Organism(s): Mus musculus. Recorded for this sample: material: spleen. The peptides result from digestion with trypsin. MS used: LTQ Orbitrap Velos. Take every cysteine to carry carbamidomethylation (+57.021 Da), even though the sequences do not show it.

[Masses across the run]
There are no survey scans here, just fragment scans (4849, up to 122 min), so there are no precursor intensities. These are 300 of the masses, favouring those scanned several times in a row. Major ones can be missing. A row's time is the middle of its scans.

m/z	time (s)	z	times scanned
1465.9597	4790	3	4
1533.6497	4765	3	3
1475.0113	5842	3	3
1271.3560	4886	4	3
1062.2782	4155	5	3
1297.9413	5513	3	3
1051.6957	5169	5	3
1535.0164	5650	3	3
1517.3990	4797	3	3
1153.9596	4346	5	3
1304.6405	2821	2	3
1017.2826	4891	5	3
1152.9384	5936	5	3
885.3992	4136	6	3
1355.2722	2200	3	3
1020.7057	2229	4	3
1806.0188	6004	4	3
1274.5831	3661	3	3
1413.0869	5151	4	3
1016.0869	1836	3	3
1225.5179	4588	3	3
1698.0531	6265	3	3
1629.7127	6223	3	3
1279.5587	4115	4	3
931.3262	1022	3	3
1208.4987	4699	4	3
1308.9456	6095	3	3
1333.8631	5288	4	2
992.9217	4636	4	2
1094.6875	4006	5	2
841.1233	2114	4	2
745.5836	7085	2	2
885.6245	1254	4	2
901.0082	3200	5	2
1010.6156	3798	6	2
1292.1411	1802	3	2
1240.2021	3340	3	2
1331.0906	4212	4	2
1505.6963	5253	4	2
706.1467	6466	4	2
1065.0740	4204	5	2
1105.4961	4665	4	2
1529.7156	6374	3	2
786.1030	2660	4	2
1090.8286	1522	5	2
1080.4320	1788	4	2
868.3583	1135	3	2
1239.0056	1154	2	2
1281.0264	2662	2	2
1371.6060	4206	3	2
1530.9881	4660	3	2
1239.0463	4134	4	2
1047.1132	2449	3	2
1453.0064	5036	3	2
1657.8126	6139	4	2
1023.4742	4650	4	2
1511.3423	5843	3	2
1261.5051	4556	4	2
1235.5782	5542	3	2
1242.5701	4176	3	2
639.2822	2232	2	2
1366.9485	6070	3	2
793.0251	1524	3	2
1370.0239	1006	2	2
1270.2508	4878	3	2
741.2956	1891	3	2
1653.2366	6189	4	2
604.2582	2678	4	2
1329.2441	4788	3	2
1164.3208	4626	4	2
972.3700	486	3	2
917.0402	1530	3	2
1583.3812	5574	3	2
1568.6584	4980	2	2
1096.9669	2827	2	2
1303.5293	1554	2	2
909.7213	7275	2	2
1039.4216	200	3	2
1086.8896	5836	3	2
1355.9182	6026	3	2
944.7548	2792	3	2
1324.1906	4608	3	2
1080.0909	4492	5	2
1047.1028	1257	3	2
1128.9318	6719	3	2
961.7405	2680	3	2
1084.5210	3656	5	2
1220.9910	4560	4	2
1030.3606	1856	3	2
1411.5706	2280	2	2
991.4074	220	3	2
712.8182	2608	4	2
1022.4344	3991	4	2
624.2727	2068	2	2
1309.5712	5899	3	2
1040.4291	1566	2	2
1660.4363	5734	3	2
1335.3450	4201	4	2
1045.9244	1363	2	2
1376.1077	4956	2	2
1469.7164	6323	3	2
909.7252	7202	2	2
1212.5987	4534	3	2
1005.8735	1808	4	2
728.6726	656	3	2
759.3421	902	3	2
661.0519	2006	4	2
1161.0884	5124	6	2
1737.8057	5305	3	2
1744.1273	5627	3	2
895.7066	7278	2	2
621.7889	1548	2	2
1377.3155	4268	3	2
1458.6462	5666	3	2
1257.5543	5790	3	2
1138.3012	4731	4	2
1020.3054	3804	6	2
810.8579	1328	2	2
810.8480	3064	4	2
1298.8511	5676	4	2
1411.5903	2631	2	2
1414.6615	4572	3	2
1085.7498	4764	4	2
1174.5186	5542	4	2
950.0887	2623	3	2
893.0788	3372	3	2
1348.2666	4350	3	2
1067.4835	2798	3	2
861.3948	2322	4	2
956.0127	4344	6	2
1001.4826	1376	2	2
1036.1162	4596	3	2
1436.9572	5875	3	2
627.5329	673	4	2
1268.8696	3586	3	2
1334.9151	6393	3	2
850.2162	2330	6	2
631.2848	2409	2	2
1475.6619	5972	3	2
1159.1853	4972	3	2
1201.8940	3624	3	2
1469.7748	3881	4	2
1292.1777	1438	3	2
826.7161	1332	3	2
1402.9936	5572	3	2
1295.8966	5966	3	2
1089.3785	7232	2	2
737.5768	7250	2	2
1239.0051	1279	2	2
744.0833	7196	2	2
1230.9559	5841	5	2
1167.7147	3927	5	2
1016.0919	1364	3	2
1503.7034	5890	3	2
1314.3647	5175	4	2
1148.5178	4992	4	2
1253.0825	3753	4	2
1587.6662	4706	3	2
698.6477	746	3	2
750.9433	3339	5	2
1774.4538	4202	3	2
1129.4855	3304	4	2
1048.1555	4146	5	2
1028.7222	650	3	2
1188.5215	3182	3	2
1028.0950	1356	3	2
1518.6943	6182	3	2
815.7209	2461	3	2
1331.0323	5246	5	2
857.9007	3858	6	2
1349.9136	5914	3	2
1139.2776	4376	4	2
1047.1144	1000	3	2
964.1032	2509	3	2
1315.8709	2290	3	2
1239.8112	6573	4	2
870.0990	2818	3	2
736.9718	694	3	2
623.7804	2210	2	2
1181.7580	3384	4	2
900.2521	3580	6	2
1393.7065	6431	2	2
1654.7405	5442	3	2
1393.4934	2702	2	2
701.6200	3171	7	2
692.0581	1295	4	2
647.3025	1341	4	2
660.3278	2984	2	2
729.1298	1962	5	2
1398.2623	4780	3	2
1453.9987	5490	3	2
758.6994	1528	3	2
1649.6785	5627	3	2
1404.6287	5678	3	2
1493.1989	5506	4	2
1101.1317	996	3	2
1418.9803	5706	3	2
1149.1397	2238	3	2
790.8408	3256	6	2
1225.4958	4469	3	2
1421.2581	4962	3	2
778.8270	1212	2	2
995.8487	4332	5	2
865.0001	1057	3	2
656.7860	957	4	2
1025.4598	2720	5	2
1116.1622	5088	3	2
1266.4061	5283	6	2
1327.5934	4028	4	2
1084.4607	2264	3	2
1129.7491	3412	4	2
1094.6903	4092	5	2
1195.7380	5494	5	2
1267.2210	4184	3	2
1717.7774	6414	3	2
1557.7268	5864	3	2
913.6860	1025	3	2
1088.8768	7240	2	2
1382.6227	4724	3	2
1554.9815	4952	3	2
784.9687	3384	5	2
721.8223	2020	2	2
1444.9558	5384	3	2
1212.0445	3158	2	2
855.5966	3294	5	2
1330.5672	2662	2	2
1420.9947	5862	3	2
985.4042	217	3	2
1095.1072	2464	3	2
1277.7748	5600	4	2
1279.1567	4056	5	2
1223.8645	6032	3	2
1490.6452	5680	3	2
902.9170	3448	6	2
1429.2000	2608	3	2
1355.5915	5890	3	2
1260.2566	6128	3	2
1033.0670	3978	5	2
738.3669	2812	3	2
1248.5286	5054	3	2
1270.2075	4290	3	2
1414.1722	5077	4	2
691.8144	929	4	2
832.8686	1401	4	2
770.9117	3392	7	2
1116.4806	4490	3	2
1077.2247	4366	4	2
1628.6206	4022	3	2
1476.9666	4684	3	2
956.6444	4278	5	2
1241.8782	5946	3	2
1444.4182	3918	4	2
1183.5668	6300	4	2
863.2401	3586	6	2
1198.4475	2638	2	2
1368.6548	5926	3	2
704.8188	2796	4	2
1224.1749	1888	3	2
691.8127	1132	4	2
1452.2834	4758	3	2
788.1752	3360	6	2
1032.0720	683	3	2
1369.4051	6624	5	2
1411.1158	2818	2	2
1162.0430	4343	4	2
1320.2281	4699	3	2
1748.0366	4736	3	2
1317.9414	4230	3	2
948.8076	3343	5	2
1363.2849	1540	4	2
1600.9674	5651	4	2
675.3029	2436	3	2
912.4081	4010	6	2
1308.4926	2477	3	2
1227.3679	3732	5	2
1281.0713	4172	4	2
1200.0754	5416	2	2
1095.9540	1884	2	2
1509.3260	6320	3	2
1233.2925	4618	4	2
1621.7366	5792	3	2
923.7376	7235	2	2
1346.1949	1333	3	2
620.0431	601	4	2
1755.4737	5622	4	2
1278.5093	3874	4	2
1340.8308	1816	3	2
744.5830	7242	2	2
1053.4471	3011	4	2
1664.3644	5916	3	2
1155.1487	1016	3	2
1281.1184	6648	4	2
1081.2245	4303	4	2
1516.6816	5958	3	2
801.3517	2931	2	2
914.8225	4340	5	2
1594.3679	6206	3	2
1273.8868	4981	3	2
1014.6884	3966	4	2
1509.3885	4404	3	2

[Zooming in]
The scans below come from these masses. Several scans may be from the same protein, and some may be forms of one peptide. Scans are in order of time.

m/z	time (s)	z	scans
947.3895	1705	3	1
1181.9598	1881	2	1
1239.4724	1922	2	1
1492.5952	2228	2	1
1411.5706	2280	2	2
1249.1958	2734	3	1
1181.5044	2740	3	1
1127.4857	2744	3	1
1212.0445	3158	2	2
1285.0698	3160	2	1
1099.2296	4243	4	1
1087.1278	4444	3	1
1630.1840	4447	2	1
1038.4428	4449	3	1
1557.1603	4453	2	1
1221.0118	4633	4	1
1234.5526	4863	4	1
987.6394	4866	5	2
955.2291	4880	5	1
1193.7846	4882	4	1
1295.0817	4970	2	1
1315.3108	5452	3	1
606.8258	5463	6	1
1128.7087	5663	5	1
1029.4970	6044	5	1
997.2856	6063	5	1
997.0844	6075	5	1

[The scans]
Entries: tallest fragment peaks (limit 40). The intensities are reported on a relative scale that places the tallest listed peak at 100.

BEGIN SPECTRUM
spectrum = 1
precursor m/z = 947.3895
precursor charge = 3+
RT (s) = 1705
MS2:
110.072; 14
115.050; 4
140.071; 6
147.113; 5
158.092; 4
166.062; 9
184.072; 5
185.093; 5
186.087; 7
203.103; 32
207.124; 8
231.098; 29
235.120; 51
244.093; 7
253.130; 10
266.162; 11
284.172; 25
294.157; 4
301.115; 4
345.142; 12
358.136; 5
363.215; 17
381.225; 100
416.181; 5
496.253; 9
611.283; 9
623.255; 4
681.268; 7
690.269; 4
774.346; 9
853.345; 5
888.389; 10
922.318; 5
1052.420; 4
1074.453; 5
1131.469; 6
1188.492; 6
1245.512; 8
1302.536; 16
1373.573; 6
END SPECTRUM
Rank 1: TENAGDQHGGGGGGGSGAAGGGGGENYDDPHK
Estimated confidence: very strong, 99%
Also possible: none close
From: Heterogeneous nuclear ribonucleoprotein L (Hnrnpl, Q8R081)
Peaks accounted for:
- imm(H), 110.072
- GG internal, 115.050
- y1, 147.113
- NA-CO internal, 158.092
- NA internal, 186.087
- a2, 203.103
- PH-CO internal, 207.124
- b2, 231.098
- PH internal, 235.120
- EN internal, 244.093
- y2-H2O, 266.162
- y2, 284.172
- GDQ internal, 301.115
- b3, 345.142
- NAGD internal, 358.136
- y3-H2O, 363.215
- y3, 381.225
- b4, 416.181
- y4, 496.253
- y5, 611.283
- y12++, 623.255
- b17-NH3++, 690.269
- y6, 774.346
- b8, 853.345
- y7, 888.389
- y9, 1074.453
- y10, 1131.469
- y11, 1188.492
- y12, 1245.512
- y13, 1302.536
- y14, 1373.573

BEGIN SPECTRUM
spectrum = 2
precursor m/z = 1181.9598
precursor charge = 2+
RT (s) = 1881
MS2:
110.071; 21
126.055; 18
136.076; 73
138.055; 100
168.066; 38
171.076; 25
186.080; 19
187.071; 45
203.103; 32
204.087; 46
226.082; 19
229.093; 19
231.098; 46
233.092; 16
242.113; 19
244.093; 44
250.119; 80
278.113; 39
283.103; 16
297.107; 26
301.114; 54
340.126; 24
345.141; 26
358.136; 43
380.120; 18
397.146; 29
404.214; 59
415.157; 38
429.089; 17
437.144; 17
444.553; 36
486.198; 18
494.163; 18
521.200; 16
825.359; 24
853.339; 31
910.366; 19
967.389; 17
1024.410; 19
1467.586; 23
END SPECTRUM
Compared with scan 1, the neutral mass is about 477.24 Da lighter. The peaks in common include that scan's b2, b3 and b8. Shifted by that mass: scan 1's y6 to 297.107 (y2 here).
Rank 1: TENAGDQHGGGGGGGSGAAGGGGGENYD
Estimated confidence: strong, 90%
Also possible: none close
From: Heterogeneous nuclear ribonucleoprotein L (Hnrnpl, Q8R081)
Peaks accounted for:
- imm(H), 110.071
- imm(Y), 136.076
- a2, 203.103
- GGGG internal, 229.093
- b2, 231.098
- AGD internal, 244.093
- y2, 297.107
- GDQ internal, 301.114
- b3, 345.141
- NAGD internal, 358.136
- b8, 853.339
- b9, 910.366
- b10, 967.389
- b11, 1024.410
- b18, 1467.586

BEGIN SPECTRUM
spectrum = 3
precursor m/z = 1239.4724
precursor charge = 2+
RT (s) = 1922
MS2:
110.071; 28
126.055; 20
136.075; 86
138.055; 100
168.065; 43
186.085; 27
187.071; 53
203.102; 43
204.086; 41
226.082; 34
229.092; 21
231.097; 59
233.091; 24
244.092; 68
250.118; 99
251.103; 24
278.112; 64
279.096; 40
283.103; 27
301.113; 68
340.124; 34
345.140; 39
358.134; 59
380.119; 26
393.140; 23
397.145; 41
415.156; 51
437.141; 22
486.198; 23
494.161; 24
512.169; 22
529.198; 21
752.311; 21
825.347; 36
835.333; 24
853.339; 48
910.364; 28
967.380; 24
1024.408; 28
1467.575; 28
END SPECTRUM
Compared with scan 2, this peptide measures about 115.03 Da heavier. Recurring here: scan 2's b2, b3, b8, b9, b10, b11 and b18.
Rank 1: TENAGDQHGGGGGGGSGAAGGGGGENYDD
Estimated confidence: strong, 90%
Also possible: none close
From: Heterogeneous nuclear ribonucleoprotein L (Hnrnpl, Q8R081)
Peaks accounted for:
- imm(H), 110.071
- imm(Y), 136.075
- AGG internal, 186.085
- a2, 203.102
- GGGG internal, 229.092
- b2, 231.097
- AGD internal, 244.092
- GDQ internal, 301.113
- b3, 345.140
- NAGD internal, 358.134
- NYD internal, 393.140
- a8, 825.347
- b8-H2O, 835.333
- b8, 853.339
- b9, 910.364
- b10, 967.380
- b11, 1024.408
- b18, 1467.575

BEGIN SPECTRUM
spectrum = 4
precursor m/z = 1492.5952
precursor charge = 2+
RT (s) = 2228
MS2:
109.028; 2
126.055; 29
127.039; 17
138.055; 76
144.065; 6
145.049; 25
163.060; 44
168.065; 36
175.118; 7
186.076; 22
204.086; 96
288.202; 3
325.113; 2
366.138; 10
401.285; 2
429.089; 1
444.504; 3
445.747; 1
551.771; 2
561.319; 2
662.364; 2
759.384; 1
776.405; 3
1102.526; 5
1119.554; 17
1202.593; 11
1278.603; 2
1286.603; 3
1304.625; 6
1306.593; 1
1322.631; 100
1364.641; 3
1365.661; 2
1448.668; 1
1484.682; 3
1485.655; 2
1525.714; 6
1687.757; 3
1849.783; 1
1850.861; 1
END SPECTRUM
Rank 1: GATNNTCIIR, carrying an N-glycan of composition HexNAc2Hex9 (+1864.634 Da) at an undetermined site
Estimated confidence: strong, 90%
Also possible: none close
From: Nuclear pore membrane glycoprotein 210 (Nup210, Q9QY81)
Peaks accounted for:
- HexNAc fragment oxonium, 138.055
- HexNAc fragment oxonium, 144.065
- HexNAc-2H2O oxonium, 168.065
- y1, 175.118
- HexNAc-H2O oxonium, 186.076
- HexNAc oxonium, 204.086
- y2, 288.202
- HexHexNAc oxonium, 366.138
- y3, 401.285
- y4, 561.319
- y5, 662.364
- y6-NH3, 759.384
- y6, 776.405
- Y0, 1119.554
- Y1, 1322.631
- Y2, 1525.714
- Y3, 1687.757

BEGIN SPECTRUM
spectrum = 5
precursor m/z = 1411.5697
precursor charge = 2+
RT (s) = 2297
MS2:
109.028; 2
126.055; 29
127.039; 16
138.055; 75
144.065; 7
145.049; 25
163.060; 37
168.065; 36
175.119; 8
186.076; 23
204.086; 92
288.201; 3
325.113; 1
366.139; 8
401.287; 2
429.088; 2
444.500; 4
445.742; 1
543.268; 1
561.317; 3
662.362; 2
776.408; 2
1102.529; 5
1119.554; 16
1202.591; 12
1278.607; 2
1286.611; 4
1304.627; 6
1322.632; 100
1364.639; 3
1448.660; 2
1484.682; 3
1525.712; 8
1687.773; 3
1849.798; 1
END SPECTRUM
Rank 1: GATNNTCIIR with an N-glycan of composition HexNAc2Hex8 (+1702.581 Da) (unlocalised)
Estimated confidence: strong, 90%
Also possible: none close
From: Nuclear pore membrane glycoprotein 210 (Nup210, Q9QY81)
Peaks accounted for:
- HexNAc fragment oxonium, 138.055
- HexNAc fragment oxonium, 144.065
- HexNAc-2H2O oxonium, 168.065
- y1, 175.119
- HexNAc-H2O oxonium, 186.076
- HexNAc oxonium, 204.086
- y2, 288.201
- HexHexNAc oxonium, 366.139
- y3, 401.287
- y4, 561.317
- y5, 662.362
- y6, 776.408
- Y0, 1119.554
- Y1, 1322.632
- Y2, 1525.712
- Y3, 1687.773

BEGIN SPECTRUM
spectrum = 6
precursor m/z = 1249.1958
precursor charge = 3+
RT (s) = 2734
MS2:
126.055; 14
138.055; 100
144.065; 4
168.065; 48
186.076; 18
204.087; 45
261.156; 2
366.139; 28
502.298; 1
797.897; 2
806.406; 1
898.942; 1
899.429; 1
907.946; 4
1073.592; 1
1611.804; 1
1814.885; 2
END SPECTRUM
Rank 1: EASNHSSGAGLVQINK with an N-glycan of about 2134 Da, composition not settled
Estimated confidence: strong, 90%
Also possible: none close
From: Cation-dependent mannose-6-phosphate receptor (M6pr, P24668)
Peaks accounted for:
- HexNAc fragment oxonium, 138.055
- HexNAc fragment oxonium, 144.065
- HexNAc-2H2O oxonium, 168.065
- HexNAc-H2O oxonium, 186.076
- HexNAc oxonium, 204.087
- y2, 261.156
- HexHexNAc oxonium, 366.139
- y4, 502.298
- Y0++, 806.406
- Y1++, 907.946
- y11, 1073.592
- Y0, 1611.804
- Y1, 1814.885

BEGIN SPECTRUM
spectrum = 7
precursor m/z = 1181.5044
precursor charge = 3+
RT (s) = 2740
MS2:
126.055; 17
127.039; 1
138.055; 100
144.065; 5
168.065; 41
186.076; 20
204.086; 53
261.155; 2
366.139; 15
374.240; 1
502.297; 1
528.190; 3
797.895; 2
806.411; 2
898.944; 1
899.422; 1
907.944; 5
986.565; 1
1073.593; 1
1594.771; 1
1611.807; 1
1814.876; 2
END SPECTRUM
Rank 1: EASNHSSGAGLVQINK, glycosylated (about 1931 Da of glycan, composition uncertain)
Estimated confidence: strong, 90%
Also possible: none close
From: Cation-dependent mannose-6-phosphate receptor (M6pr, P24668)
Peaks accounted for:
- HexNAc fragment oxonium, 138.055
- HexNAc fragment oxonium, 144.065
- HexNAc-2H2O oxonium, 168.065
- HexNAc-H2O oxonium, 186.076
- HexNAc oxonium, 204.086
- y2, 261.155
- HexHexNAc oxonium, 366.139
- y3, 374.240
- y4, 502.297
- Hex2HexNAc oxonium, 528.190
- Y0++, 806.411
- Y1++, 907.944
- y10, 986.565
- y11, 1073.593
- Y0, 1611.807
- Y1, 1814.876

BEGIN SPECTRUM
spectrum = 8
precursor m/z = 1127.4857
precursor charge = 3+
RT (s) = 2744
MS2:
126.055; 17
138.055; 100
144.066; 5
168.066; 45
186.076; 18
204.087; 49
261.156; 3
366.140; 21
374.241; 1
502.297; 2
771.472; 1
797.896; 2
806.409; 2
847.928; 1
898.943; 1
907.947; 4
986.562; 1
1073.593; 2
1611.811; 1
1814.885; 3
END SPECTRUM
Rank 1: EASNHSSGAGLVQINK plus an N-glycan near 1769 Da; its composition is open
Estimated confidence: strong, 90%
Also possible: none close
From: Cation-dependent mannose-6-phosphate receptor (M6pr, P24668)
Peaks accounted for:
- HexNAc fragment oxonium, 138.055
- HexNAc fragment oxonium, 144.066
- HexNAc-2H2O oxonium, 168.066
- HexNAc-H2O oxonium, 186.076
- HexNAc oxonium, 204.087
- y2, 261.156
- HexHexNAc oxonium, 366.140
- y3, 374.241
- y4, 502.297
- y7, 771.472
- Y0++, 806.409
- Y1++, 907.947
- y10, 986.562
- y11, 1073.593
- Y0, 1611.811
- Y1, 1814.885

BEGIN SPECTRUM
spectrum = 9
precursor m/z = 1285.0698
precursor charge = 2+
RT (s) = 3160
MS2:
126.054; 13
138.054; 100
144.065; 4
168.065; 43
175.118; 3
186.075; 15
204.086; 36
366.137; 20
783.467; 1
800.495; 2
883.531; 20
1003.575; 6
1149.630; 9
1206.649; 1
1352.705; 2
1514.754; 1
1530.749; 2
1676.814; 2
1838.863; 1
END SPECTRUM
Rank 1: none found

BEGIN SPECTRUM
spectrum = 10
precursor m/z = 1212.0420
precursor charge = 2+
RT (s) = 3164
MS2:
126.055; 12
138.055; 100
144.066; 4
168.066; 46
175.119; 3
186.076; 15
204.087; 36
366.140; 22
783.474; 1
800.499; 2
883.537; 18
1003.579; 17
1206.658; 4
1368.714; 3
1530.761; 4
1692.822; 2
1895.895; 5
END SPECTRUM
Rank 1: no reliable match

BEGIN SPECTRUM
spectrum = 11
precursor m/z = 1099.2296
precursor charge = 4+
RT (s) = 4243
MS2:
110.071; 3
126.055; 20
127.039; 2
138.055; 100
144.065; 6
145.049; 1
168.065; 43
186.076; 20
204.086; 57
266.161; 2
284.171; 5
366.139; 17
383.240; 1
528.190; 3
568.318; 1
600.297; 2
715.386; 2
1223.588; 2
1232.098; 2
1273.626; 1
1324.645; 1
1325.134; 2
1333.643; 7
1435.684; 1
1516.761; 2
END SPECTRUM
Rank 1: FQNSSFHVNSETGTLVFNAVHK with an N-glycan of about 1931 Da, composition not settled
Estimated confidence: strong, 90%
Also possible: none close
From: Junctional adhesion molecule C (Jam3, Q9D8B7)
Peaks accounted for:
- imm(H), 110.071
- HexNAc fragment oxonium, 138.055
- HexNAc fragment oxonium, 144.065
- HexNAc-2H2O oxonium, 168.065
- HexNAc-H2O oxonium, 186.076
- HexNAc oxonium, 204.086
- y2-H2O, 266.161
- y2, 284.171
- HexHexNAc oxonium, 366.139
- y3, 383.240
- Hex2HexNAc oxonium, 528.190
- y5, 568.318
- y6, 715.386
- Y0++, 1232.098
- Y1++, 1333.643
- y14, 1516.761

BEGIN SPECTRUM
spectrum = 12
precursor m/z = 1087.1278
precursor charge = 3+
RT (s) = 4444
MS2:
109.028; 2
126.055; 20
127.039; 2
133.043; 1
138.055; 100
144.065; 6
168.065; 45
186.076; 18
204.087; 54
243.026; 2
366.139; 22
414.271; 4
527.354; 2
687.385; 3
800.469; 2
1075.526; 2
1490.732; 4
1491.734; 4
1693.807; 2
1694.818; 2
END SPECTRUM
Rank 1: NSTLCDLCIGPLK with an N-glycan of about 1769 Da, composition not settled
Estimated confidence: strong, 90%
Also possible: none close
From: Serotransferrin (Tf, Q921I1)
Peaks accounted for:
- imm(C(cam)), 133.043
- HexNAc fragment oxonium, 138.055
- HexNAc fragment oxonium, 144.065
- HexNAc-2H2O oxonium, 168.065
- HexNAc-H2O oxonium, 186.076
- HexNAc oxonium, 204.087
- HexHexNAc oxonium, 366.139
- y4, 414.271
- y5, 527.354
- y6, 687.385
- y7, 800.469
- y9, 1075.526
- Y0, 1490.732
- Y0 13C, 1491.734
- Y1, 1693.807
- Y1 13C, 1694.818

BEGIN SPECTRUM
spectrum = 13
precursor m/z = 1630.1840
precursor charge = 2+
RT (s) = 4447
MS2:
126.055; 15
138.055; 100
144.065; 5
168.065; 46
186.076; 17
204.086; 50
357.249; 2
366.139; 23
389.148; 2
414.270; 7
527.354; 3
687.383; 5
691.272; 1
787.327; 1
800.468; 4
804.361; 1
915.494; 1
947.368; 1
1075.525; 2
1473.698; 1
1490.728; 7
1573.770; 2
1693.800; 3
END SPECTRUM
Rank 1: NSTLCDLCIGPLK carrying about 1769 Da of N-glycan of unsettled composition
Estimated confidence: strong, 90%
Also possible: none close
From: Serotransferrin (Tf, Q921I1)
Peaks accounted for:
- HexNAc fragment oxonium, 138.055
- HexNAc fragment oxonium, 144.065
- HexNAc-2H2O oxonium, 168.065
- HexNAc-H2O oxonium, 186.076
- HexNAc oxonium, 204.086
- y3, 357.249
- HexHexNAc oxonium, 366.139
- LCD internal, 389.148
- y4, 414.270
- y5, 527.354
- y6, 687.383
- b6, 691.272
- b7-NH3, 787.327
- y7, 800.468
- b7, 804.361
- y8, 915.494
- y9, 1075.525
- Y0, 1490.728
- Y1, 1693.800

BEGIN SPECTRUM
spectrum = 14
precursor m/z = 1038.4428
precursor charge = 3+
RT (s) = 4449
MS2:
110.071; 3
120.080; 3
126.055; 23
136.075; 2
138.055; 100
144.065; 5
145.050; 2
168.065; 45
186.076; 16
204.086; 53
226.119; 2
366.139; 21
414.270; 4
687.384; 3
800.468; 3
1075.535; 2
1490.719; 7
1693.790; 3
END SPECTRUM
Rank 1: N(+1622.58)STLCDLCIGPLK
Estimated confidence: strong, 90%
Also possible: none close
From: Serotransferrin (Tf, Q921I1)
Peaks accounted for:
- HexNAc fragment oxonium, 138.055
- HexNAc fragment oxonium, 144.065
- HexNAc-2H2O oxonium, 168.065
- HexNAc-H2O oxonium, 186.076
- HexNAc oxonium, 204.086
- HexHexNAc oxonium, 366.139
- y4, 414.270
- y6, 687.384
- y7, 800.468
- y9, 1075.535
- Y0, 1490.719
- Y1, 1693.790

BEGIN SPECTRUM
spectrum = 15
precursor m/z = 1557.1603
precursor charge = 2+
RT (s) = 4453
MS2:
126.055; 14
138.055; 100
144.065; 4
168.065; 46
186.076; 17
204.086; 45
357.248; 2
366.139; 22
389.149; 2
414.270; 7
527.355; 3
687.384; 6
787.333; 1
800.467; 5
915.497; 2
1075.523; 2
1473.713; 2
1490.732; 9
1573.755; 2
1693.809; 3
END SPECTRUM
Rank 1: N(+1622.58)STLCDLCIGPLK
Estimated confidence: strong, 90%
Also possible: none close
From: Serotransferrin (Tf, Q921I1)
Peaks accounted for:
- HexNAc fragment oxonium, 138.055
- HexNAc fragment oxonium, 144.065
- HexNAc-2H2O oxonium, 168.065
- HexNAc-H2O oxonium, 186.076
- HexNAc oxonium, 204.086
- y3, 357.248
- HexHexNAc oxonium, 366.139
- LCD internal, 389.149
- y4, 414.270
- y5, 527.355
- y6, 687.384
- b7-NH3, 787.333
- y7, 800.467
- y8, 915.497
- y9, 1075.523
- Y0, 1490.732
- Y1, 1693.809

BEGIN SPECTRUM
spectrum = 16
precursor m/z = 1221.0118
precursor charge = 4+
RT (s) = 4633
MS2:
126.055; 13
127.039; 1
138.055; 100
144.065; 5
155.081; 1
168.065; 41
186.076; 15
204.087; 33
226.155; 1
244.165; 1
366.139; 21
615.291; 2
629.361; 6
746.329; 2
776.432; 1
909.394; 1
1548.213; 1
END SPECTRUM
Rank 1: no peptide assigned

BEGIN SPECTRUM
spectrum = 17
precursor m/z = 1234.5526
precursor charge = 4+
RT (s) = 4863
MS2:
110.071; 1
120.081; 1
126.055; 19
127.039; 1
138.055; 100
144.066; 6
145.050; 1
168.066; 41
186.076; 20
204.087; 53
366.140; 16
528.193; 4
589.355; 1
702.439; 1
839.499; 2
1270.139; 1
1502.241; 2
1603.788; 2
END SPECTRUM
Rank 1: no confident match

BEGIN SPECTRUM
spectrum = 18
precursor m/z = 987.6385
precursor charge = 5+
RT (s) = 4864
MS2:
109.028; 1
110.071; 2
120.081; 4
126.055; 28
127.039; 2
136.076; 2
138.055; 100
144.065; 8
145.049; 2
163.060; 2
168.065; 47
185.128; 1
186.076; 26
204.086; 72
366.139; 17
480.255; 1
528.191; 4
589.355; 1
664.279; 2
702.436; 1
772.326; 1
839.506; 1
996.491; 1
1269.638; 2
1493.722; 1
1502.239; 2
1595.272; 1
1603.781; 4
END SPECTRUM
Rank 1: no peptide assigned

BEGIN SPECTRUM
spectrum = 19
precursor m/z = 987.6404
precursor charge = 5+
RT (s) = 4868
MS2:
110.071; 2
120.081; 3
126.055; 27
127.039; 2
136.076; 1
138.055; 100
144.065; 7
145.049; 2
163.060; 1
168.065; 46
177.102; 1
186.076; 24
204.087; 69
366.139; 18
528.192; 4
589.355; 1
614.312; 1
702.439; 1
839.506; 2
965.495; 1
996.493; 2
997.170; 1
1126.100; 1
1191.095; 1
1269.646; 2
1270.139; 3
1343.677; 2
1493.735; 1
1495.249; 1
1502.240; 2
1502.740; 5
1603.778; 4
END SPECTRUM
Rank 1: unidentified

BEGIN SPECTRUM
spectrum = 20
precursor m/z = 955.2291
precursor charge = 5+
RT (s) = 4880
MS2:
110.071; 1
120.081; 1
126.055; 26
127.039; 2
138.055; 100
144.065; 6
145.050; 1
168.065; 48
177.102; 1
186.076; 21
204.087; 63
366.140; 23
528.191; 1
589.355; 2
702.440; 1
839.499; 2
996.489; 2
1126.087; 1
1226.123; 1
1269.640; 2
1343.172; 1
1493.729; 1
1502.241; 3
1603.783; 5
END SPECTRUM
Rank 1: GFNFSAETVARPGGEVNMYHHLVETLK plus an N-glycan near 1769 Da; its composition is open
Estimated confidence: strong, 90%
Also possible: none close
From: Glutathione hydrolase 5 proenzyme (Ggt5, Q9Z2A9)
Peaks accounted for:
- imm(H), 110.071
- imm(F), 120.081
- HexNAc fragment oxonium, 138.055
- HexNAc fragment oxonium, 144.065
- HexNAc-2H2O oxonium, 168.065
- a2, 177.102
- HexNAc-H2O oxonium, 186.076
- HexNAc oxonium, 204.087
- HexHexNAc oxonium, 366.140
- Hex2HexNAc oxonium, 528.191
- y5, 589.355
- y6, 702.440
- y7, 839.499
- y20++, 1126.087
- y22++, 1226.123
- y23++, 1269.640
- y24++, 1343.172
- Y0++, 1502.241
- Y1++, 1603.783

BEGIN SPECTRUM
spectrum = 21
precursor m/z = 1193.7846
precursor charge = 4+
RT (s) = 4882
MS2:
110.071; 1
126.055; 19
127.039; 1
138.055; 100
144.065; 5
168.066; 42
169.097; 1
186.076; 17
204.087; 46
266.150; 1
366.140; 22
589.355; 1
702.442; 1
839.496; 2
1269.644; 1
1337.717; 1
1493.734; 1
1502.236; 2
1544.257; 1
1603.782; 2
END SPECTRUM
Rank 1: no peptide assigned

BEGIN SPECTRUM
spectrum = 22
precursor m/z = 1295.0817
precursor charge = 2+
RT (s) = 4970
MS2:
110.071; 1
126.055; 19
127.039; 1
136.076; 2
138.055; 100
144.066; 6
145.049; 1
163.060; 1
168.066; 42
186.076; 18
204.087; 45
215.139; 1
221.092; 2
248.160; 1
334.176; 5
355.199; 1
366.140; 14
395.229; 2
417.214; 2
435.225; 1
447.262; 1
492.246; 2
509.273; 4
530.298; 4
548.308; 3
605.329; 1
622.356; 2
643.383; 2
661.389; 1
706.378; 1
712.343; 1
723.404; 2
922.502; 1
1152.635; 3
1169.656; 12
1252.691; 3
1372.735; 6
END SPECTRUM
Rank 1: GYLLTLN(+1419.50)FTK
Estimated confidence: strong, 90%
Also possible: none close
From: Lysosome-associated membrane glycoprotein 1 (Lamp1, P11438)
Peaks accounted for:
- imm(Y), 136.076
- HexNAc fragment oxonium, 138.055
- HexNAc fragment oxonium, 144.066
- HexNAc-2H2O oxonium, 168.066
- HexNAc-H2O oxonium, 186.076
- HexNAc oxonium, 204.087
- LT internal, 215.139
- b2, 221.092
- y2, 248.160
- b3, 334.176
- HexHexNAc oxonium, 366.140
- y3, 395.229
- b4, 447.262
- y4-NH3, 492.246
- y4, 509.273
- b5-H2O, 530.298
- b5, 548.308
- y5-NH3, 605.329
- y5, 622.356
- b6-H2O, 643.383
- b6, 661.389
- y6-NH3, 706.378
- y6, 723.404
- b8, 922.502
- Y0, 1169.656
- Y1, 1372.735

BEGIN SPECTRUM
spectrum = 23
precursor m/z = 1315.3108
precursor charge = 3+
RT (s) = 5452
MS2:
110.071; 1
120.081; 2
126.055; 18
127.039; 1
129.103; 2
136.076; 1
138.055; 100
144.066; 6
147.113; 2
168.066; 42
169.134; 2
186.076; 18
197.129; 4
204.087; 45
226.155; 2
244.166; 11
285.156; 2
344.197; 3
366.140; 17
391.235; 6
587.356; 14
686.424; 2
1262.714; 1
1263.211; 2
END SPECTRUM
Rank 1: unidentified

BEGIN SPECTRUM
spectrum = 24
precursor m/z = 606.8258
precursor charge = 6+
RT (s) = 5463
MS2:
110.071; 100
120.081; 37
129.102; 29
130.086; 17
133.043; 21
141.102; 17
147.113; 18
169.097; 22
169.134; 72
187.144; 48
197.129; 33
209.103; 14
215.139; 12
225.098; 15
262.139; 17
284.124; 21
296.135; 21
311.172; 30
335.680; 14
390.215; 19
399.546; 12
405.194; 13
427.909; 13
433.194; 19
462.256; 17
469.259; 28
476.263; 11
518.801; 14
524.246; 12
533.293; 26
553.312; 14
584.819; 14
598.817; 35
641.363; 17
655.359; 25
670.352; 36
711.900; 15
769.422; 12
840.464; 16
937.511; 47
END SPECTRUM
Rank 1: PVNFKLLSHCLLVTLASHHPADFTPAVHASLDK
Estimated confidence: strong, 90%
Also possible: none close
From: Alpha globin 1 (Hba-a1, Q91VB8)
Peaks accounted for:
- imm(H), 110.071
- imm(F), 120.081
- y1-H2O, 129.102
- y1-NH3, 130.086
- imm(C(cam)), 133.043
- PA-CO internal, 141.102
- y1, 147.113
- PA internal, 169.097
- a2, 169.134
- TL-CO internal, 187.144
- b2, 197.129
- HA internal, 209.103
- TL internal, 215.139
- SH internal, 225.098
- y2, 262.139
- PAD internal, 284.124
- ASH internal, 296.135
- b3, 311.172
- y6++, 335.680
- NFK internal, 390.215
- b10+++, 399.546
- ASHH internal, 433.194
- y4, 462.256
- y9++, 469.259
- PAVHA internal, 476.263
- b9++, 518.801
- y5, 533.293
- b10++, 598.817
- b11++, 655.359
- y6, 670.352
- b12++, 711.900
- y7, 769.422
- y8, 840.464
- y9, 937.511

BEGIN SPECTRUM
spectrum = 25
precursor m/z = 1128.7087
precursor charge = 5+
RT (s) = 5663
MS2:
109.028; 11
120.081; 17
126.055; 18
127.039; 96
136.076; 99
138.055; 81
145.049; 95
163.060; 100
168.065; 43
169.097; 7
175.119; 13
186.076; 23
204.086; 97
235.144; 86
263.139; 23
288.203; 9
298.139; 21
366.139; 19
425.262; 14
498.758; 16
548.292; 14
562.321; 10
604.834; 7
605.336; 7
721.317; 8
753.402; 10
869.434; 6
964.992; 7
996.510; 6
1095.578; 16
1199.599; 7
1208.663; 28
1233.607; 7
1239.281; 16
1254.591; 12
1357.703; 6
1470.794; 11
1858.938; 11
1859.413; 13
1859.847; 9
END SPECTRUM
Rank 1: not identified

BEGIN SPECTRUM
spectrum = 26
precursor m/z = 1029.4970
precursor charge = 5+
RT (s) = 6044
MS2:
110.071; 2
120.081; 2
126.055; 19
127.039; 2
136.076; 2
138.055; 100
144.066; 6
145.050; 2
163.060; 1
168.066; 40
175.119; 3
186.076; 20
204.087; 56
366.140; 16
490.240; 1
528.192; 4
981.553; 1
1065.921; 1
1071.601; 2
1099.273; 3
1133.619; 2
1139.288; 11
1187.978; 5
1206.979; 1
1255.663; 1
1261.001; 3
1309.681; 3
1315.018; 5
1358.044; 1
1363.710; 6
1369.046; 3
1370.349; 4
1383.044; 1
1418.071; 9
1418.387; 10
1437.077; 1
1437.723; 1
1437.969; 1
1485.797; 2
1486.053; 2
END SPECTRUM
Rank 1: no peptide assigned

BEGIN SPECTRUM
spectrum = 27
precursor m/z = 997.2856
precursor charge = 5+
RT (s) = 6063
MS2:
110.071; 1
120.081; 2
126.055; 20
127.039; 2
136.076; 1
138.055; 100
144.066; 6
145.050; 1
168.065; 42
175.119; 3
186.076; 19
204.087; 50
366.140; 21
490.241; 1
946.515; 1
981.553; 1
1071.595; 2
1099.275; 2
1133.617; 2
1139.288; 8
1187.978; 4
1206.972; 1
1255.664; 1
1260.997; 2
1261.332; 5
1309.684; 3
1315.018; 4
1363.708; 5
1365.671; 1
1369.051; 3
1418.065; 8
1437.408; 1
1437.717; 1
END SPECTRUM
Rank 1: none found

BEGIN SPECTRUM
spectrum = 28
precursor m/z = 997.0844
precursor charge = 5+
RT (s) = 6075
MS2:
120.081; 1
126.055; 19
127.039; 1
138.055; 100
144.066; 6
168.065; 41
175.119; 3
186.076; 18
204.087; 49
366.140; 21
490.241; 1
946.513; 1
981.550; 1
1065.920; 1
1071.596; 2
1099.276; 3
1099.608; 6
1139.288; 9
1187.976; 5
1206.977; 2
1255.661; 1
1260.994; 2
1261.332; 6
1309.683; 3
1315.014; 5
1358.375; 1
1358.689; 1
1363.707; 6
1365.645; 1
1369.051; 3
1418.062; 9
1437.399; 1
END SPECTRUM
Rank 1: no confident match

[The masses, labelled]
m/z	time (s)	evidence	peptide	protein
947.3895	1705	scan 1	TENAGDQHGGGGGGGSGAAGGGGGENYDDPHK	Hnrnpl
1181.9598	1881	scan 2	TENAGDQHGGGGGGGSGAAGGGGGENYD	Hnrnpl
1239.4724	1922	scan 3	TENAGDQHGGGGGGGSGAAGGGGGENYDD	Hnrnpl
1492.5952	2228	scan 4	GATNNTCIIR with an N-glycan of composition HexNAc2Hex9 (+1864.634 Da) (unlocalised)	Nup210
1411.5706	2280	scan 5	GATNNTCIIR + an N-glycan of composition HexNAc2Hex8 (+1702.581 Da) (site open)	Nup210
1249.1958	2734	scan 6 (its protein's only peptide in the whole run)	EASNHSSGAGLVQINK, glycosylated (about 2134 Da of glycan, composition uncertain)	M6pr (rests on one peptide)
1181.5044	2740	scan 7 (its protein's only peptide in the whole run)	EASNHSSGAGLVQINK, glycosylated (about 1931 Da of glycan, composition uncertain)	M6pr (rests on one peptide)
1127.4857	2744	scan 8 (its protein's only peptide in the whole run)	EASNHSSGAGLVQINK, glycosylated (about 1769 Da of glycan, composition uncertain)	M6pr (rests on one peptide)
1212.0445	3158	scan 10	unassigned	-
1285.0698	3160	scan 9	unassigned	-
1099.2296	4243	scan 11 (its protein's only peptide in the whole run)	FQNSSFHVNSETGTLVFNAVHK carrying about 1931 Da of N-glycan of unsettled composition	Jam3 (rests on one peptide)
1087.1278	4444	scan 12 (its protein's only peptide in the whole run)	NSTLCDLCIGPLK carrying about 1769 Da of N-glycan of unsettled composition	Tf (rests on one peptide)
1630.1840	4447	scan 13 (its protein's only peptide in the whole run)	NSTLCDLCIGPLK with an N-glycan of about 1769 Da, composition not settled	Tf (rests on one peptide)
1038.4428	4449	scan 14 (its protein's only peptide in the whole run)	N(+1622.58)STLCDLCIGPLK	Tf (rests on one peptide)
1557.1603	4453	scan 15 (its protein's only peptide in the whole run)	N(+1622.58)STLCDLCIGPLK	Tf (rests on one peptide)
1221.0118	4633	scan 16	unassigned	-
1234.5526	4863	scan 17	unassigned	-
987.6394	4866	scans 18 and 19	unassigned	-
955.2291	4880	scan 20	GFNFSAETVARPGGEVNMYHHLVETLK carrying about 1769 Da of N-glycan of unsettled composition	Ggt5
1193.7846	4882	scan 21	unassigned	-
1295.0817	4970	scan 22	GYLLTLN(+1419.50)FTK	Lamp1
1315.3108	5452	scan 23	unassigned	-
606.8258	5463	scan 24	PVNFKLLSHCLLVTLASHHPADFTPAVHASLDK	Hba-a1
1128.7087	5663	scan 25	unassigned	-
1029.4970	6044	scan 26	unassigned	-
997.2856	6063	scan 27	unassigned	-
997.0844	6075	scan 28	unassigned	-

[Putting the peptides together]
- Scans 1, 2 and 3: 3 peptides of Heterogeneous nuclear ribonucleoprotein L (Hnrnpl, Q8R081). These scans cover residues 63-94 of its 586 residues.